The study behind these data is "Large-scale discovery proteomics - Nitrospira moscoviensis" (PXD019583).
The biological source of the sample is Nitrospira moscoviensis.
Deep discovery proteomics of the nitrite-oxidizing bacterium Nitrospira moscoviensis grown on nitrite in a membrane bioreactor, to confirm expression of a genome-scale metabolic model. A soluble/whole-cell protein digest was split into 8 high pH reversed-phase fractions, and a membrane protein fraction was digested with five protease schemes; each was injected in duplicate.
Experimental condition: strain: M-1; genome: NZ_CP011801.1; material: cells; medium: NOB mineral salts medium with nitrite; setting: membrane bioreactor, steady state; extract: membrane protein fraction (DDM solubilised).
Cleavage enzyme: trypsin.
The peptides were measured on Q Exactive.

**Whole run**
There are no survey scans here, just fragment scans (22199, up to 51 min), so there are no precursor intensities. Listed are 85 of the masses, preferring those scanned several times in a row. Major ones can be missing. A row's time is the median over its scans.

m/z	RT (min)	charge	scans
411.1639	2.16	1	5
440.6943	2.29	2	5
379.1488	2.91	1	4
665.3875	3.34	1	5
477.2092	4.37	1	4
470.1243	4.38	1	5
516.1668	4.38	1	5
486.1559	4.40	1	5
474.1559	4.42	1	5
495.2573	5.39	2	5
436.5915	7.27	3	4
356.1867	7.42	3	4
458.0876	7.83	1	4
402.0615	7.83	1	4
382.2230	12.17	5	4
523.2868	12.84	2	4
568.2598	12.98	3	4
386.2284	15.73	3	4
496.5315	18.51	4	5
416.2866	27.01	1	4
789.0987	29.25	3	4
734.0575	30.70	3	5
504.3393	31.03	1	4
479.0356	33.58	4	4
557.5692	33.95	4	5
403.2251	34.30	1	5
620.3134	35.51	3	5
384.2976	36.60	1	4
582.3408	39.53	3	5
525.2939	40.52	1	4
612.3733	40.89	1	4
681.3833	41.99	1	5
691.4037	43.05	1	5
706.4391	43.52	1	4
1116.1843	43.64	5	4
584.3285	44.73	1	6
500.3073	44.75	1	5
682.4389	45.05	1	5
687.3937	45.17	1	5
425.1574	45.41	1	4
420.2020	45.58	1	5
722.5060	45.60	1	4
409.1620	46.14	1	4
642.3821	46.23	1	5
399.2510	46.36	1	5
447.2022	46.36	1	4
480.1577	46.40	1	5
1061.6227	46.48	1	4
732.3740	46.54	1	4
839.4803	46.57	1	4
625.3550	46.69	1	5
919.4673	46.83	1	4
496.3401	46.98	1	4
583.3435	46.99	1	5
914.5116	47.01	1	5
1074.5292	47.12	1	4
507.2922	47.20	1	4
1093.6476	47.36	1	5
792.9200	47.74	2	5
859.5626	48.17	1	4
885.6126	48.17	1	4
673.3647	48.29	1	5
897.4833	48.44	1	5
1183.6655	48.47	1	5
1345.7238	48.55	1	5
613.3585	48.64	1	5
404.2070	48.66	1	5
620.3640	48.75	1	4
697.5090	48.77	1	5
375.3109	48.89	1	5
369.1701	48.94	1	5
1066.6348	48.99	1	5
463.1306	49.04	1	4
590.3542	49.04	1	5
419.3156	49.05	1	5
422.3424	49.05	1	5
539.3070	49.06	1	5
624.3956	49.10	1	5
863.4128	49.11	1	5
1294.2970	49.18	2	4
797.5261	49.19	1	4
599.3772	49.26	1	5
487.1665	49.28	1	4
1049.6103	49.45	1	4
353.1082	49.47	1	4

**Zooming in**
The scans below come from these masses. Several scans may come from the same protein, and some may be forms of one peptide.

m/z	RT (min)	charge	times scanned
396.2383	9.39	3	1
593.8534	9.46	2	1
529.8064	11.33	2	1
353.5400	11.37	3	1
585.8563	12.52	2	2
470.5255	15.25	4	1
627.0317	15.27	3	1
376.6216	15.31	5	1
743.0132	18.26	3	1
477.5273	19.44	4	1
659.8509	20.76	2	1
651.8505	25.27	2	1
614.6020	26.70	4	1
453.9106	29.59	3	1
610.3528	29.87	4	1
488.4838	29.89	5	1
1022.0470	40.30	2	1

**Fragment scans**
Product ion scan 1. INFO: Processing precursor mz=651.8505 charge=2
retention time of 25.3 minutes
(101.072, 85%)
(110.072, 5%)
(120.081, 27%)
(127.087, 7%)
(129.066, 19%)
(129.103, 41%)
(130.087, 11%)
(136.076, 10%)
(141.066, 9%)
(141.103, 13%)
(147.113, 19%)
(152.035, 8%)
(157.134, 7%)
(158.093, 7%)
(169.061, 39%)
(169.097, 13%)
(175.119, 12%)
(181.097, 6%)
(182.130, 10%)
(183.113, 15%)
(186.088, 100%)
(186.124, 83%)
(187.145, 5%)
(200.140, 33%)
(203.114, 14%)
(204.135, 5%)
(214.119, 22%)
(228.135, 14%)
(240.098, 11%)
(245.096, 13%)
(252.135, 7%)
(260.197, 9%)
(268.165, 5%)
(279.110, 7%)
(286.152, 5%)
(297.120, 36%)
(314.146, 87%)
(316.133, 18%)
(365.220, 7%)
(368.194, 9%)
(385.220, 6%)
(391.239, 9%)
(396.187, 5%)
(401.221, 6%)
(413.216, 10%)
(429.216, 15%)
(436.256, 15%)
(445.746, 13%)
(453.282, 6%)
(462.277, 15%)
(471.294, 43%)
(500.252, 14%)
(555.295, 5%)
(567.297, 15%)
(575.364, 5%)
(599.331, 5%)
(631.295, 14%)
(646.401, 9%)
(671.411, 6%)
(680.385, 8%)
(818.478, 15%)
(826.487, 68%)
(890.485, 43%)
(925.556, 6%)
Call: GQQVPM[Oxidation]ALAMLK [confident]
From: Large ribosomal subunit protein uL22 (rplV, A0A0K2G9U8)
Marked peaks: imm(Q) 101.072, y1-H2O 129.103, y1-NH3 130.087, y1 147.113, a2 158.093, b2-NH3 169.061, b2 186.088, y2 260.197, a3 286.152, b3-NH3 297.120, b3 314.146, internal PM[Oxidation]A 316.133, a4 385.220, y3 391.239, b4-NH3 396.187, b4 413.216, internal PM[Oxidation]AL 429.216, y8 2+ 445.746, y4 462.277, internal PM[Oxidation]ALA 500.252, y5 575.364, internal PM[Oxidation]ALAM 631.295, y6 646.401, y8-CH4SO 826.487, y8 890.485, y9-CH4SO 925.556

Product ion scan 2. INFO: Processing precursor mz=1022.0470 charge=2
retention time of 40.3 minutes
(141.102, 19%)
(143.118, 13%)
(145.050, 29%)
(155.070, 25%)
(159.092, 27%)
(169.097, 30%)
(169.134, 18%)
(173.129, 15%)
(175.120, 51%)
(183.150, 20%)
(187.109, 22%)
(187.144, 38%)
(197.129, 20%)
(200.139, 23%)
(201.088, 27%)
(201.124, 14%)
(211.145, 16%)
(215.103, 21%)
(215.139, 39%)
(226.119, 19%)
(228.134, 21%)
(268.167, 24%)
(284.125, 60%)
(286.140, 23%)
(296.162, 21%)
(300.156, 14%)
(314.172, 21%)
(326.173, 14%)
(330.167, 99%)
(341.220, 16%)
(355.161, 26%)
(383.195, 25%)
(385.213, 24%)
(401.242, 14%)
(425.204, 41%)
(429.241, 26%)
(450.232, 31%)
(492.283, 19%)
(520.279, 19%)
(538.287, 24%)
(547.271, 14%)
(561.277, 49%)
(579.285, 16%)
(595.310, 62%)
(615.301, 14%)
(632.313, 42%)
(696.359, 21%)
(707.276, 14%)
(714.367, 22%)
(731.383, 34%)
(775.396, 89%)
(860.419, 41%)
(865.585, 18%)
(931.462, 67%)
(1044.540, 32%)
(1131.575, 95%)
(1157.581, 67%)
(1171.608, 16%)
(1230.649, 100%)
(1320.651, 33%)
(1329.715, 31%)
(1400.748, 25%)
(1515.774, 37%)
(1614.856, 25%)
Call: TLDVVDAVVSLAEVAGNQSR [confident]
From: CRISPR-associated protein Cas7/Cst2/DevR (devR, A0A0K2GBH8)
Marked peaks: internal VS-H2O 169.097, internal SL-CO 173.129, y1 175.120, internal VS 187.109, a2 187.144, b2-H2O 197.129, internal AE 201.088, internal SL 201.124, internal DV 215.103, b2 215.139, internal VAG 228.134, internal VDA 286.140, internal AEV 300.156, internal DVV 314.172, b3 330.167, a4 401.242, b4 429.241, y5 561.277, y6 632.313, b7-H2O 696.359, b7 714.367, y7 731.383, y8 860.419, y9 931.462, y10 1044.540, y11 1131.575, y12 1230.649, y13 1329.715, y14 1400.748, y15 1515.774, y16 1614.856
Probably co-isolated: QLAELGIYPAVDPLDSTSR [z=2] - y4 450.232, y7 775.396, y11 1157.581, y12 1320.651

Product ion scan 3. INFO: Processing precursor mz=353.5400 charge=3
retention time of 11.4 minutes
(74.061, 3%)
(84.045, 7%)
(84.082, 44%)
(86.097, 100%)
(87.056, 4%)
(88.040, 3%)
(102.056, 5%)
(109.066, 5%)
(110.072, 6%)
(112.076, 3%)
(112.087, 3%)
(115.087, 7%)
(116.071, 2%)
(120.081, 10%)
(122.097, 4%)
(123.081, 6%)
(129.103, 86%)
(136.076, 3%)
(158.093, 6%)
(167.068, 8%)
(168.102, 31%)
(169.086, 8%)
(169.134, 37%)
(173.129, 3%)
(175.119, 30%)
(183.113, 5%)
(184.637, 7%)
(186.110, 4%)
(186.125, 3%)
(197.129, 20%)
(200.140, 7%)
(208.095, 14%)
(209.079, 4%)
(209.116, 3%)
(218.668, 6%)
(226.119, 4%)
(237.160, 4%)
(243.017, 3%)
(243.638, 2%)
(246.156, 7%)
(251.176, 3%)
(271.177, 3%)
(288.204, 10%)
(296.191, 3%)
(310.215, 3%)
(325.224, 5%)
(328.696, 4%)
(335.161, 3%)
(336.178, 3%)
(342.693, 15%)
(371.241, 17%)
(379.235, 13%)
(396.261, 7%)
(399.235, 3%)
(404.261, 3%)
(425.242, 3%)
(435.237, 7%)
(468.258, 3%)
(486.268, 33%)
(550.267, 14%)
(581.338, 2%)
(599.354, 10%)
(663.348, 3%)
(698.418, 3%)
Call: AKPVIDM[Oxidation]IR [confident]
From: Large ribosomal subunit protein uL22 (rplV, A0A0K2G9U8)
Marked peaks: imm(K-NH3) 84.082, imm(L/I) 86.097, imm(D) 88.040, imm(R-NH3) 112.087, y1-NH3 158.093, y1 175.119, b2-NH3 183.113, b2 200.140, y2-NH3 271.177, y2 288.204, internal PVI 310.215, internal KPV 325.224, y3-CH4SO 371.241, b4-NH3 379.235, b4 396.261, internal PVID 425.242, y3 435.237, y4-CH4SO 486.268, y4 550.267, y5-CH4SO 599.354, y5 663.348, y6-CH4SO 698.418

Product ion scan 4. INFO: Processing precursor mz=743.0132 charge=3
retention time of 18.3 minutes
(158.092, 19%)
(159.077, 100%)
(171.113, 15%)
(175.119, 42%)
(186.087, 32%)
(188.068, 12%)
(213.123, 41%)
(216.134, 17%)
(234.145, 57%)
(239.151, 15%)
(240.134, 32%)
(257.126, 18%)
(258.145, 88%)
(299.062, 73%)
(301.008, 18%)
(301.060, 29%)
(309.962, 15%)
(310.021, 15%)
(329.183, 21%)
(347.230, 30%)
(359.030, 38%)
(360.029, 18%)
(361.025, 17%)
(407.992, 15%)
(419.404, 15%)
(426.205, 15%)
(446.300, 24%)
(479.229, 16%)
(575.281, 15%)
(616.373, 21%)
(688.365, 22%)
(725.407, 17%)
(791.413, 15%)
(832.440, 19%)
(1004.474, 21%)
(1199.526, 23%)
Call: SAVANAEQKEM[Oxidation]GDSESMVISK [tentative]; SAVANAEQKEMGDSESM[Oxidation]VISK [tentative]
Too few site-determining ions to place the modification firmly.
From: Large ribosomal subunit protein uL22 (rplV, A0A0K2G9U8)
Marked peaks, taking the likeliest candidate: internal AN-CO 158.092, b2 159.077, internal AV 171.113, internal AN 186.087, y2-H2O 216.134, y2 234.145, b3-H2O 240.134, internal ANA 257.126, b3 258.145, b4 329.183, y3 347.230, b5-NH3 426.205, y4 446.300, y11 1199.526

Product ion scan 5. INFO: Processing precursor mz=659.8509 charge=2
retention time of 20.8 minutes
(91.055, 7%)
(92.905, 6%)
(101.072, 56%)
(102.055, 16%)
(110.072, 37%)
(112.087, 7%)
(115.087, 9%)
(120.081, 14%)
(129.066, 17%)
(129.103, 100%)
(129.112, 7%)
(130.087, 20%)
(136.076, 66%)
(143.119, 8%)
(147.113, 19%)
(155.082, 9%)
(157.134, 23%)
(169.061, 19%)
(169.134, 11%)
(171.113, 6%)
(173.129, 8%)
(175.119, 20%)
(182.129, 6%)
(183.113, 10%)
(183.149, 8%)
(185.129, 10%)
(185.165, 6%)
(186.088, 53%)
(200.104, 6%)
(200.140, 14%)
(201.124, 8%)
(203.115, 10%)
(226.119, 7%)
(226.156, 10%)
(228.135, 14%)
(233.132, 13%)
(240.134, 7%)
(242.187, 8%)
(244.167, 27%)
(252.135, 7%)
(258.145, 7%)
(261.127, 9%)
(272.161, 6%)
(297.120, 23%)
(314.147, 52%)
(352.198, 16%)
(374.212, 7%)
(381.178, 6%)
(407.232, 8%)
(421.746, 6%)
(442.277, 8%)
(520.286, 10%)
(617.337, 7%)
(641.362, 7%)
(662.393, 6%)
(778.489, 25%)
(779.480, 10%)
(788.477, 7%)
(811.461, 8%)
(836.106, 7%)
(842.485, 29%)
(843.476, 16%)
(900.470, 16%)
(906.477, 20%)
Against scan 1, this peptide measures about 16.00 Da heavier. Shared peaks include that scan's b2, b3 and y1. Shifted by that mass: that scan's y3 to 407.232, y6 to 662.393, y8 to 906.477.
Call: GQQVPM[Oxidation]ALAM[Oxidation]LK [confident]
From: Large ribosomal subunit protein uL22 (rplV, A0A0K2G9U8)
Marked peaks: imm(Q) 101.072, y1-H2O 129.103, y1-NH3 130.087, y1 147.113, b2-NH3 169.061, b2 186.088, y2-H2O 242.187, b3-NH3 297.120, b3 314.147, y3 407.232, y6 662.393, y8-CH4SO 842.485, y8 906.477

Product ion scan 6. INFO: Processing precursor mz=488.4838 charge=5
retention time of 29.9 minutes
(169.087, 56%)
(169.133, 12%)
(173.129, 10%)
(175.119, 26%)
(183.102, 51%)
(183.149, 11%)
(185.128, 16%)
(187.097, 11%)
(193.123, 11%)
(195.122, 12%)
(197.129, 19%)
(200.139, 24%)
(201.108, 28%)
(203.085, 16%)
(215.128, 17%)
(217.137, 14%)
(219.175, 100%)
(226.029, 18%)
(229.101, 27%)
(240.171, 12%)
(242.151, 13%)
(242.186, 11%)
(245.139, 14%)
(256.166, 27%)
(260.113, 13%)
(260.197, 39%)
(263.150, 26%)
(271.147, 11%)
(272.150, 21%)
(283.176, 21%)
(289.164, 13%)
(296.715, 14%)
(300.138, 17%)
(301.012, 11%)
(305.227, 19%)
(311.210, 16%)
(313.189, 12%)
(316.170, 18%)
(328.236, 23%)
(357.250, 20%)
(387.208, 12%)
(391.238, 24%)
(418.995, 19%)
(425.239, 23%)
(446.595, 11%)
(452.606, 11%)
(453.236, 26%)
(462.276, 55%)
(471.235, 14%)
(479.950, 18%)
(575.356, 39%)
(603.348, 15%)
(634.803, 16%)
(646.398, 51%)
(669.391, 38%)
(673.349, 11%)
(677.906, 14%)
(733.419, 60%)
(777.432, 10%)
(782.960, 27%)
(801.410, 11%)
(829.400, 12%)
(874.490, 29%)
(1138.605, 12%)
Relative to scan 1, this peptide measures about 1135.70 Da heavier. The peaks in common include that scan's y2, y3, y4, y5 and y6.
Call: KAKPVIDMIRGQQVPMALAMLK [confident]
From: Large ribosomal subunit protein uL22 (rplV, A0A0K2G9U8)
Marked peaks: b2 200.139, y2-H2O 242.186, internal ALA 256.166, y2 260.197, internal PMA 300.138, b3-NH3 311.210, internal MAL 316.170, b3 328.236, internal MALA 387.208, y3 391.238, internal PVID 425.239, b12 3+ 446.595, y4 462.276, y5 575.356, y6 646.398, b12 2+ 669.391, b13 2+ 733.419, y7 777.432, b14 2+ 782.960, y8 874.490

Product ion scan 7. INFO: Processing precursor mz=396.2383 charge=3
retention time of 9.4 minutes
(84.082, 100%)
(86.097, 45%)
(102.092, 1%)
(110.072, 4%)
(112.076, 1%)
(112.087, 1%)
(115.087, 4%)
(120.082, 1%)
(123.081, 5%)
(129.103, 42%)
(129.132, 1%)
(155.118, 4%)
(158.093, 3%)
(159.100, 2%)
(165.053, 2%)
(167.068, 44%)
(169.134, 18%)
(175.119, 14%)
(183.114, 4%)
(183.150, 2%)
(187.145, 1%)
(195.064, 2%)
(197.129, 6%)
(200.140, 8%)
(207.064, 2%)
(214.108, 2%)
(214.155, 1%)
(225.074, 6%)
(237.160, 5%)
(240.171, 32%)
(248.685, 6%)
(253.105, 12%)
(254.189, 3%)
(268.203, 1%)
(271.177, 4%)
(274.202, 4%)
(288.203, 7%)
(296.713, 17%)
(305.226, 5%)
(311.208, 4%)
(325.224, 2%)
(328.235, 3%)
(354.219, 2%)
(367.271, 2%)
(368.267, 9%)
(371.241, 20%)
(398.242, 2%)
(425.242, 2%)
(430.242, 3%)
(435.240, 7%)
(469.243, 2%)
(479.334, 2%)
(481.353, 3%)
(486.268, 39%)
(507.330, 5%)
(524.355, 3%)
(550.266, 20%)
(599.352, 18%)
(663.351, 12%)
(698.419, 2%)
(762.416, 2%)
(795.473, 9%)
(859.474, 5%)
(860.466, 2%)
Against scan 3, the neutral mass is about 128.09 Da heavier. Recurring here: scan 3's y1, y2, y3, y4 and y5. Shifted by that mass: scan 3's b2 to 328.235 (b3 here), b4 to 524.355 (b5 here).
Call: KAKPVIDM[Oxidation]IR [confident]
From: Large ribosomal subunit protein uL22 (rplV, A0A0K2G9U8)
Marked peaks: imm(K-NH3) 84.082, imm(L/I) 86.097, imm(R-NH3) 112.087, y1-NH3 158.093, y1 175.119, b2-NH3 183.114, b2 200.140, y2-NH3 271.177, y2 288.203, b3-NH3 311.208, internal KPV 325.224, b3 328.235, y3-CH4SO 371.241, y7-CH4SO 2+ 398.242, internal PVID 425.242, y7 2+ 430.242, y3 435.240, y4-CH4SO 486.268, b5-NH3 507.330, b5 524.355, y4 550.266, y5-CH4SO 599.352, y5 663.351, y6-CH4SO 698.419, y6 762.416, y7-CH4SO 795.473, y7 859.474

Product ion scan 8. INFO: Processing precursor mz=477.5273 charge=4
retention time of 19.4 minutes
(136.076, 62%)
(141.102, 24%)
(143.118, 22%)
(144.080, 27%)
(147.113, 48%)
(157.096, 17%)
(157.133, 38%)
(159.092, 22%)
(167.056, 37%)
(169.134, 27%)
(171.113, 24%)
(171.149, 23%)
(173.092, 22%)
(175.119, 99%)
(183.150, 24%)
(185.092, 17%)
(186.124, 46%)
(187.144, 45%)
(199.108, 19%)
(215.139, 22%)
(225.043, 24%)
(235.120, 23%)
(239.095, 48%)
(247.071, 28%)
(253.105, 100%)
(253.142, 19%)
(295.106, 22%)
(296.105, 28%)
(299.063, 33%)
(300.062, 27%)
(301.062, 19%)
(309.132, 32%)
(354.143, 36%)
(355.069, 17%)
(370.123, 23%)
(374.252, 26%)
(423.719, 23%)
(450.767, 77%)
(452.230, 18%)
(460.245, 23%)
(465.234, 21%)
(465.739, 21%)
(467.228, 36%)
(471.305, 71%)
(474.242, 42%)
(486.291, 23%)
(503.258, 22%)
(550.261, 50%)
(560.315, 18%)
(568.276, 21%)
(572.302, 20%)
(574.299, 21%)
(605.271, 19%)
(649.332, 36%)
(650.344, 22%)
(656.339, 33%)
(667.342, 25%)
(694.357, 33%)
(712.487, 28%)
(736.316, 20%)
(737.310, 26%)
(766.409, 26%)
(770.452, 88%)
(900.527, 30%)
Call: [Formyl]-TSHITVVVAAPSLDGKRK [doubtful]
From: Large ribosomal subunit protein uL22 (rplV, A0A0K2G9U8), if the peptide is right
Marked peaks: y1 147.113, b3 354.143, y8 2+ 450.767, b4 467.228, y4-NH3 471.305, y9 2+ 486.291, b5-H2O 550.261, b5 568.276, b6-H2O 649.332, b6 667.342, b7 766.409, y8 900.527

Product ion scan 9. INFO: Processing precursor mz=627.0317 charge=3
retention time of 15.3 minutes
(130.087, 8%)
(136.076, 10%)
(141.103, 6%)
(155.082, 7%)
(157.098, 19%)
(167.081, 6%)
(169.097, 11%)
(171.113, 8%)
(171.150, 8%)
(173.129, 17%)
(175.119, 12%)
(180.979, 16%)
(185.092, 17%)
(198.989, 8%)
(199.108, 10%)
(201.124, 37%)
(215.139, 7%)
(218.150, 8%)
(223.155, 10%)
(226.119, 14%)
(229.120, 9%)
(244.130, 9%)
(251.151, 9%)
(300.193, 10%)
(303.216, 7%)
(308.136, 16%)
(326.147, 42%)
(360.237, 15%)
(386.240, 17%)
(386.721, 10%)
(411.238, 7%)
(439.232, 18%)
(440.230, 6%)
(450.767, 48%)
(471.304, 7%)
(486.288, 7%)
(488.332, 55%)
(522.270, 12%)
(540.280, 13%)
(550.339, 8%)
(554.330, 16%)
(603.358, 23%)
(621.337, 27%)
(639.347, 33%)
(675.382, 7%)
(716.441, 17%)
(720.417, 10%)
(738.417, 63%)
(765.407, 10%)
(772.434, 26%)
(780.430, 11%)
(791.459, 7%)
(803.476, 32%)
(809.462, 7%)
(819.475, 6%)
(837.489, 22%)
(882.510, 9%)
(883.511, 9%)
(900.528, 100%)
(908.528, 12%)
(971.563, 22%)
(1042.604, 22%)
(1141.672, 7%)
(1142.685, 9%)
Call: TSHITVVVAAPSLDGKRK [confident]
From: Large ribosomal subunit protein uL22 (rplV, A0A0K2G9U8)
Marked peaks: y1-NH3 130.087, internal AP-CO 141.103, internal PS-CO 157.098, internal PS-H2O 167.081, internal AP 169.097, internal VA 171.113, internal TV-CO 173.129, internal PS 185.092, internal TV 201.124, internal IT 215.139, internal HI-CO 223.155, internal LD 229.120, internal HI 251.151, internal TVV 300.193, y2 303.216, b3-H2O 308.136, b3 326.147, a4 411.238, b4 439.232, y8 2+ 450.767, y4-NH3 471.304, y9 2+ 486.288, y4 488.332, b5-H2O 522.270, b5 540.280, y5 603.358, b6-H2O 621.337, b6 639.347, y6 716.441, b7 738.417, b16-NH3 2+ 780.430, y7 803.476, b8-H2O 819.475, b8 837.489, y8-H2O 882.510, y8-NH3 883.511, y8 900.528, b9 908.528, y9 971.563, y10 1042.604, y11 1141.672, y11 M+1 1142.685

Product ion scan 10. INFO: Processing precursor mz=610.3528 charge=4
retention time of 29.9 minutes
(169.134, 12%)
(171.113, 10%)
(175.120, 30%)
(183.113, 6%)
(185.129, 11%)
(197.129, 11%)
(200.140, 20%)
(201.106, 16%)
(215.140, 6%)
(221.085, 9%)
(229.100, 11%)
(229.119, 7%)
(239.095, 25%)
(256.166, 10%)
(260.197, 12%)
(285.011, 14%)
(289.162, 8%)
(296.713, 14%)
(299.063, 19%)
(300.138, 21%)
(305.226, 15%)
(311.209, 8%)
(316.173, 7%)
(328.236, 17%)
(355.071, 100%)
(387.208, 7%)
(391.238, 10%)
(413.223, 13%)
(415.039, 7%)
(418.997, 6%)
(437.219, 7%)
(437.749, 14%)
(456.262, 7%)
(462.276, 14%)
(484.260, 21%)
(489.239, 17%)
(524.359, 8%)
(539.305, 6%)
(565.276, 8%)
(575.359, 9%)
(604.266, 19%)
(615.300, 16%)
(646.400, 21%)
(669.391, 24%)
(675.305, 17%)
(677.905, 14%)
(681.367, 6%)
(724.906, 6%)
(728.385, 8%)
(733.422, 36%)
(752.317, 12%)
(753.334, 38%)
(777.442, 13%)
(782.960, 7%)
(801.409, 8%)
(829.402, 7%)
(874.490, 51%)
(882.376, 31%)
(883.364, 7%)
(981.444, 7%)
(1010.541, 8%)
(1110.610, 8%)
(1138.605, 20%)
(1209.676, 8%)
Same neutral mass as scan 6, at another charge and at about the same time. The peaks in common include scan 6's b14 2+, y2, y3, y4, y5, y6, y7 and y8.
Call: KAKPVIDMIRGQQVPMALAMLK [confident]
From: Large ribosomal subunit protein uL22 (rplV, A0A0K2G9U8)
Marked peaks: b2-NH3 183.113, b2 200.140, internal ALA 256.166, y2 260.197, internal PMA 300.138, b3-NH3 311.209, b3 328.236, internal MALA 387.208, y3 391.238, internal PMAL 413.223, y8 2+ 437.749, y4 462.276, internal PMALA 484.260, b5 524.359, y5 575.359, internal PMALAM 615.300, y6 646.400, b12 2+ 669.391, b13-NH3 2+ 724.906, b13 2+ 733.422, y7 777.442, b14 2+ 782.960, y8 874.490
Probably co-isolated: SM[Oxidation]TTSLDVVEGMQFDR [z=3] - y1 175.120, y3 437.219, y4 565.276, b7 752.317, y6 753.334, y7 882.376, y8 981.444

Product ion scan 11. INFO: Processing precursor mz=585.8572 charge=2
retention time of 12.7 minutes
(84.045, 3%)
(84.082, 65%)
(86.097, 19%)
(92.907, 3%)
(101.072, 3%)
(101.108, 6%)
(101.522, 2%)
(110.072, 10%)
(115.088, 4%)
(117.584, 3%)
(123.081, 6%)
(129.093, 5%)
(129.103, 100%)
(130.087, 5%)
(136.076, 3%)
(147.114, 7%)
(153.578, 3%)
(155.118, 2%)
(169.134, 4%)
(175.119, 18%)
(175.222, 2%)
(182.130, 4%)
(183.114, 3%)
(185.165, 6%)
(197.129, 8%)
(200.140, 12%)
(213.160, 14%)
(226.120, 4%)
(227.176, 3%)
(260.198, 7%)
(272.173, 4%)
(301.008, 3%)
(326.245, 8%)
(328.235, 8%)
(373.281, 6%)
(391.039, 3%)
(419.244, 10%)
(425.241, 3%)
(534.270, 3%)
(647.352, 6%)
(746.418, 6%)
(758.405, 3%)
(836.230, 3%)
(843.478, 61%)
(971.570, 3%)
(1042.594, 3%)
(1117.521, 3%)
Against scan 7, the neutral mass is about 15.99 Da lighter. Recurring here: that scan's b2, b3 and y1. Shifted by that mass: scan 7's y3 to 419.244, y4 to 534.270, y5 to 647.352, y6 to 746.418, y7 to 843.478.
Call: KAKPVIDMIR [confident]
From: Large ribosomal subunit protein uL22 (rplV, A0A0K2G9U8)
Marked peaks: imm(K-NH3) 84.082, imm(L/I) 86.097, a1 101.108, y1 175.119, b2-H2O 182.130, b2-NH3 183.114, b2 200.140, b3 328.235, y3 419.244, internal PVID 425.241, y4 534.270, y5 647.352, y6 746.418, y7 843.478, y8 971.570, y9 1042.594

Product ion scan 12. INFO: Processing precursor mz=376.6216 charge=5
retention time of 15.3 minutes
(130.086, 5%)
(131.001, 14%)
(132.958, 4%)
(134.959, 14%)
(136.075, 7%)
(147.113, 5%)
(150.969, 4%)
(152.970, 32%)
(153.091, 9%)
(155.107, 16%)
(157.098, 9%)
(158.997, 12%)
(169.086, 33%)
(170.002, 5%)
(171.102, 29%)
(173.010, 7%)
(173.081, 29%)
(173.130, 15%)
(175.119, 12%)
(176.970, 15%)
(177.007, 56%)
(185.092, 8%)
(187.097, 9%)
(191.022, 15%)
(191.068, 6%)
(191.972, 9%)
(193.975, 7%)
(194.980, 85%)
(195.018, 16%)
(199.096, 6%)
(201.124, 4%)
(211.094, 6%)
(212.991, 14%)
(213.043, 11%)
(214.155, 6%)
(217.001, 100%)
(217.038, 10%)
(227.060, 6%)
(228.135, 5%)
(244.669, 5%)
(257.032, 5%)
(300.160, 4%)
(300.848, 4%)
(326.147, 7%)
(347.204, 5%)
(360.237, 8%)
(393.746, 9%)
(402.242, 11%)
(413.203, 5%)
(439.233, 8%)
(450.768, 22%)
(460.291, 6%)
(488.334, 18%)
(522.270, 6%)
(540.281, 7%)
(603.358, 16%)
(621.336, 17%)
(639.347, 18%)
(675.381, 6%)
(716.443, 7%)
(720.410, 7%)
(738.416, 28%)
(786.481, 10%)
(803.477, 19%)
The same neutral mass as scan 9, in a different charge state and at about the same time. Shared peaks include that scan's b5, b6, b7, y4, y5, y6, y7 and y8 2+.
Call: TSHITVVVAAPSLDGKRK [confident]
From: Large ribosomal subunit protein uL22 (rplV, A0A0K2G9U8)
Marked peaks: y1-NH3 130.086, y1 147.113, y4 2+ 244.669, y8 3+ 300.848, b3 326.147, y7 2+ 402.242, internal PSLD 413.203, b4 439.233, y8 2+ 450.768, y4 488.334, b5-H2O 522.270, b5 540.281, y5 603.358, b6-H2O 621.336, b6 639.347, y6 716.443, b7-H2O 720.410, b7 738.416, y7 803.477

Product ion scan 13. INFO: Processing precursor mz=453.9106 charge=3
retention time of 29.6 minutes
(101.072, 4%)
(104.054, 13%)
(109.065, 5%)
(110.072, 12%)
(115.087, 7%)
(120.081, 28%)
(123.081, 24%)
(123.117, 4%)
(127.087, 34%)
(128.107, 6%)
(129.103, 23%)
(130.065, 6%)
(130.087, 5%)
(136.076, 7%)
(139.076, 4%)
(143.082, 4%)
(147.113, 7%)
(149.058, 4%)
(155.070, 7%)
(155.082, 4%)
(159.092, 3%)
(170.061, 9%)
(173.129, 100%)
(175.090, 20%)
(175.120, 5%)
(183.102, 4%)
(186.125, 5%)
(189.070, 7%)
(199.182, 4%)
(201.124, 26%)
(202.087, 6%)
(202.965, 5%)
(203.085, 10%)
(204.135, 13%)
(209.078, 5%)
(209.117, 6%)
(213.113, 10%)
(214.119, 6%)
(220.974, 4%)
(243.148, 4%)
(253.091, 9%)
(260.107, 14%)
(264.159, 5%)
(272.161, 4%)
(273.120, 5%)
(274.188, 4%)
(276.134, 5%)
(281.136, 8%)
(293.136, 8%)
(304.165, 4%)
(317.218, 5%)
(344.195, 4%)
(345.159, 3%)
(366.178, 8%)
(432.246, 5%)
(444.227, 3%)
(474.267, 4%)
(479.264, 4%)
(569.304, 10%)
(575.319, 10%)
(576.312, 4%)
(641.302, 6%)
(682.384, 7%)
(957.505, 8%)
Call: SLAMGAFLHDLGK [confident]
From: Putative Response regulator with HD domain (NITMOv2_1447, A0A0K2GAG8)
Marked peaks: imm(M) 104.054, imm(H) 110.072, imm(F) 120.081, y1-H2O 129.103, y1-NH3 130.087, y1 147.113, a2 173.129, internal AM-CO 175.090, y2-H2O 186.125, internal MG 189.070, b2 201.124, internal AM 203.085, y2 204.135, internal HD 253.091, internal AMG 260.107, b3 272.161, internal GAF 276.134, y3 317.218, internal LHD 366.178, y4 432.246, y9 2+ 479.264, y5 569.304, y6 682.384, y9 957.505
Probably co-isolated: AAAMVLIITGNVGK [z=3] - b2 143.082, b3 214.119, b4 345.159, b5 444.227, y5 474.267, y6 575.319

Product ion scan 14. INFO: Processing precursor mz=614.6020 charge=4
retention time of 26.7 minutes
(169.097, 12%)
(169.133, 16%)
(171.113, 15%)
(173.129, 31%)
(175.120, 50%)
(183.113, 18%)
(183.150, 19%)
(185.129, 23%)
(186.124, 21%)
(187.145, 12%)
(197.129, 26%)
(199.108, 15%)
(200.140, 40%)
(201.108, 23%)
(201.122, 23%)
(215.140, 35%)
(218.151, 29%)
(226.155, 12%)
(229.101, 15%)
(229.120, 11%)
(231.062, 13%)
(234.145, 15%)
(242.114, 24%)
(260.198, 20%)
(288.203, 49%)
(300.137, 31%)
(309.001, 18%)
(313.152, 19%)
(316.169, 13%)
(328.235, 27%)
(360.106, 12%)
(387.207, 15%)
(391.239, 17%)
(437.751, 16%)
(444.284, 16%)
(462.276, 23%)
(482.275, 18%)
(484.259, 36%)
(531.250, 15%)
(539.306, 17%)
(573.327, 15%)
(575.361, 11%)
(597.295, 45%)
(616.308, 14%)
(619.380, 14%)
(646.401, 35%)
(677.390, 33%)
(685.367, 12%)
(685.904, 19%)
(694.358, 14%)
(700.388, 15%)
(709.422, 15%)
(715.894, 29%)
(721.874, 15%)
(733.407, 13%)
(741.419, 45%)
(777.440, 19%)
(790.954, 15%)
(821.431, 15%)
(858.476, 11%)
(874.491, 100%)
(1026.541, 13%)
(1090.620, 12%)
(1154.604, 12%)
Call: KAKPVIDM[Oxidation]IRGQQVPMALAMLK selected as M+1 [confident]
From: Large ribosomal subunit protein uL22 (rplV, A0A0K2G9U8)
Marked peaks: b2-NH3 183.113, b2 200.140, y2 260.198, internal PMA 300.137, internal MAL 316.169, b3 328.235, internal MALA 387.207, y3 391.239, y8 2+ 437.751, y4 462.276, internal PMALA 484.259, y5 575.361, y6 646.401, b12 2+ 677.390, b13 2+ 741.419, y7 777.440, b14 2+ 790.954, y8 874.491

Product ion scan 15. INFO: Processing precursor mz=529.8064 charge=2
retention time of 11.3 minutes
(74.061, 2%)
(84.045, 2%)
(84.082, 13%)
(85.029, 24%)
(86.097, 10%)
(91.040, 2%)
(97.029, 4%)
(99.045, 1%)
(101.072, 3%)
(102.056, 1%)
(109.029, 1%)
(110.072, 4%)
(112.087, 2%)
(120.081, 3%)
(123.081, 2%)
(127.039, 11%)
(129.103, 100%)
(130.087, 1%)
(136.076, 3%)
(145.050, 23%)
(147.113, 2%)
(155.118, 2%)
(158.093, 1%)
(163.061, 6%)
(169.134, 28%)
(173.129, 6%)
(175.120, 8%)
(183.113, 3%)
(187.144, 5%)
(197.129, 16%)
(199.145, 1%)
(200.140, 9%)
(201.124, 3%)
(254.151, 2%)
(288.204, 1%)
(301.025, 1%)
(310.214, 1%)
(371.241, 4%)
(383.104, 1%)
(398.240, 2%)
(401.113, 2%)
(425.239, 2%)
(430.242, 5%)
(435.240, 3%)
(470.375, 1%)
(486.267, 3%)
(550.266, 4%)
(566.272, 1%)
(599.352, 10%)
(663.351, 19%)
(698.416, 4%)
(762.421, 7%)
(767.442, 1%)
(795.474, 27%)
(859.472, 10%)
Same neutral mass as scan 3, in a different charge state and at about the same time. Shared peaks include that scan's b2, y1, y2, y3, y4 and y5.
Call: AKPVIDM[Oxidation]IR [confident]
From: Large ribosomal subunit protein uL22 (rplV, A0A0K2G9U8)
Marked peaks: imm(K-NH3) 84.082, imm(L/I) 86.097, imm(R-NH3) 112.087, y1-NH3 158.093, y1 175.120, b2-NH3 183.113, b2 200.140, y2 288.204, y3-CH4SO 371.241, y7-CH4SO 2+ 398.240, y7 2+ 430.242, y3 435.240, y4-CH4SO 486.267, y4 550.266, y5-CH4SO 599.352, y5 663.351, y6 762.421, y7-CH4SO 795.474, y7 859.472

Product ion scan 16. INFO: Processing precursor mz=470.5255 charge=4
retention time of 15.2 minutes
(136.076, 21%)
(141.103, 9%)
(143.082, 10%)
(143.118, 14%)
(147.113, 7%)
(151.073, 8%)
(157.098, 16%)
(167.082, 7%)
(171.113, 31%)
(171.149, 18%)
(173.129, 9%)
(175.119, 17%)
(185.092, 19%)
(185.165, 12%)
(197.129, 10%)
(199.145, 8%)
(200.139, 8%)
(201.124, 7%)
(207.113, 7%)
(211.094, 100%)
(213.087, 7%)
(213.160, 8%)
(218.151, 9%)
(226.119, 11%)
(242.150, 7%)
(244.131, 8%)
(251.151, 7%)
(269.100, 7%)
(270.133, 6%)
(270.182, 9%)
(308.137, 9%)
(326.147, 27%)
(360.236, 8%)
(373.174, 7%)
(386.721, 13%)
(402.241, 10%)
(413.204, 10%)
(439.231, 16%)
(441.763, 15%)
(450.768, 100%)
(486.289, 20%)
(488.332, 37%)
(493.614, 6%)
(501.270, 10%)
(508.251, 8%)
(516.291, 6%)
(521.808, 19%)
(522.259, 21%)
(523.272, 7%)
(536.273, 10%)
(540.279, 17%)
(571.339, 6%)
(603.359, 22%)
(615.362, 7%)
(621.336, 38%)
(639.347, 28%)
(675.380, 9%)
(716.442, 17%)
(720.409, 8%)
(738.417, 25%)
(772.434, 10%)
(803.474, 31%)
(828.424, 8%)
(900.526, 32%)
The same neutral mass as scan 9, in a different charge state and at about the same time. Shared peaks include scan 9's b7, y4, y5, y6, y7, y8, y8 2+ and y9 2+.
Call: TSHITVVVAAPSLDGKRK [confident]
From: Large ribosomal subunit protein uL22 (rplV, A0A0K2G9U8)
Marked peaks: internal AA 143.082, internal VA-CO 143.118, y1 147.113, internal PS-CO 157.098, internal PS-H2O 167.082, internal VA 171.113, internal VV-CO 171.149, internal TV-CO 173.129, internal PS 185.092, internal VV 199.145, internal TV 201.124, internal VAA 242.150, internal HI 251.151, internal VVA 270.182, b3-H2O 308.137, b3 326.147, internal SLDG 373.174, y7 2+ 402.241, internal PSLD 413.204, b4 439.231, y8-H2O 2+ 441.763, y8 2+ 450.768, y9 2+ 486.289, y4 488.332, y10 2+ 521.808, b5 540.279, y11 2+ 571.339, y5 603.359, b6-H2O 621.336, b6 639.347, y6 716.442, b7-H2O 720.409, b7 738.417, y7 803.474, y8 900.526

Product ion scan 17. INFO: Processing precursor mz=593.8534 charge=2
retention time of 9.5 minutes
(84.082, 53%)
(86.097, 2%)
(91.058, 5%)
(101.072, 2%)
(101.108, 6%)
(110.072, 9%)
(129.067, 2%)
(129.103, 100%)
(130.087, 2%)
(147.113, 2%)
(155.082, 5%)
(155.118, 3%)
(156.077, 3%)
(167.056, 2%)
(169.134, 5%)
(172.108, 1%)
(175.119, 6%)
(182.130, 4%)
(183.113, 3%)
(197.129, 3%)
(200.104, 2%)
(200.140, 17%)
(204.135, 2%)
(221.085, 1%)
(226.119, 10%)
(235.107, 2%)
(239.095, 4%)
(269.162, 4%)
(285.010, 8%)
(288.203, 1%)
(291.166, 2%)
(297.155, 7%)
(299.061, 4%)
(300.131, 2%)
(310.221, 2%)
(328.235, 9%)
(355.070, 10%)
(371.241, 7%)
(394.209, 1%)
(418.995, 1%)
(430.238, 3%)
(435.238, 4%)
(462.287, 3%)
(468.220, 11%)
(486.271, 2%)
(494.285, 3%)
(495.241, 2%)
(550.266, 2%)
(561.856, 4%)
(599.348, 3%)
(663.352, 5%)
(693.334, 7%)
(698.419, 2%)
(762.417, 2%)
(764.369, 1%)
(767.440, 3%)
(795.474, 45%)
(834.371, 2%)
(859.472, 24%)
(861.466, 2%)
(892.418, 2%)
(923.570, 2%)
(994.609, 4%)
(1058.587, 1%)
Same neutral mass as scan 7, at another charge and at about the same time. The peaks in common include that scan's y1, y2, y3, y4, y5, y6, y7 and y7 2+.
Call: KAKPVIDM[Oxidation]IR [confident]
From: Large ribosomal subunit protein uL22 (rplV, A0A0K2G9U8)
Marked peaks: imm(K-NH3) 84.082, imm(L/I) 86.097, a1 101.108, y1 175.119, b2-H2O 182.130, b2-NH3 183.113, b2 200.140, y2 288.203, b3-H2O 310.221, b3 328.235, y3-CH4SO 371.241, y7 2+ 430.238, y3 435.238, y8-CH4SO 2+ 462.287, y4-CH4SO 486.271, y8 2+ 494.285, y4 550.266, prec-CH4SO 2+ 561.856, y5-CH4SO 599.348, y5 663.352, y6-CH4SO 698.419, y6 762.417, y7-CH4SO 795.474, y7 859.472, y8-CH4SO 923.570, y9-CH4SO 994.609
Probably co-isolated: AGAPGAAPQPAGSH [z=2] - b2 129.067, y1 156.077, b3 200.104, b4 297.155, y3 300.131, y5 468.220, y7 693.334, y8 764.369

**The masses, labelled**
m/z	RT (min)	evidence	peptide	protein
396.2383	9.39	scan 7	KAKPVIDM[Oxidation]IR	rplV
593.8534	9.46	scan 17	KAKPVIDM[Oxidation]IR	rplV
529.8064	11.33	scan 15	AKPVIDM[Oxidation]IR	rplV
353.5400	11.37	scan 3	AKPVIDM[Oxidation]IR	rplV
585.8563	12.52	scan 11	KAKPVIDMIR	rplV
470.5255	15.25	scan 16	TSHITVVVAAPSLDGKRK	rplV
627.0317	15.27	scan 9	TSHITVVVAAPSLDGKRK	rplV
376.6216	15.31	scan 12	TSHITVVVAAPSLDGKRK	rplV
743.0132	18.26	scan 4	SAVANAEQKEM[Oxidation]GDSESMVISK (site uncertain)	rplV
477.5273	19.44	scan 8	[Formyl]-TSHITVVVAAPSLDGKRK (only a guess)	rplV, if the peptide is right
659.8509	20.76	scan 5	GQQVPM[Oxidation]ALAM[Oxidation]LK	rplV
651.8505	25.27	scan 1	GQQVPM[Oxidation]ALAMLK	rplV
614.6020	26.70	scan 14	KAKPVIDM[Oxidation]IRGQQVPMALAMLK selected as M+1	rplV
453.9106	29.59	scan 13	SLAMGAFLHDLGK	Putative Response regulator with HD domain (A0A0K2GAG8)
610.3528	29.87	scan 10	KAKPVIDMIRGQQVPMALAMLK	rplV
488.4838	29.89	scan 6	KAKPVIDMIRGQQVPMALAMLK	rplV
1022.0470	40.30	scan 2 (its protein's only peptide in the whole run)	TLDVVDAVVSLAEVAGNQSR	devR (rests on one peptide)

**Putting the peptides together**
- Scans 1, 3, 4, 5, 6, 7, 9, 10, 11, 12, 14, 15, 16 and 17: 6 peptides of Large ribosomal subunit protein uL22 (rplV, A0A0K2G9U8). These scans cover residues 17-38, 54-74 and 101-118 of its 118 residues. Scan 8 may belong here too.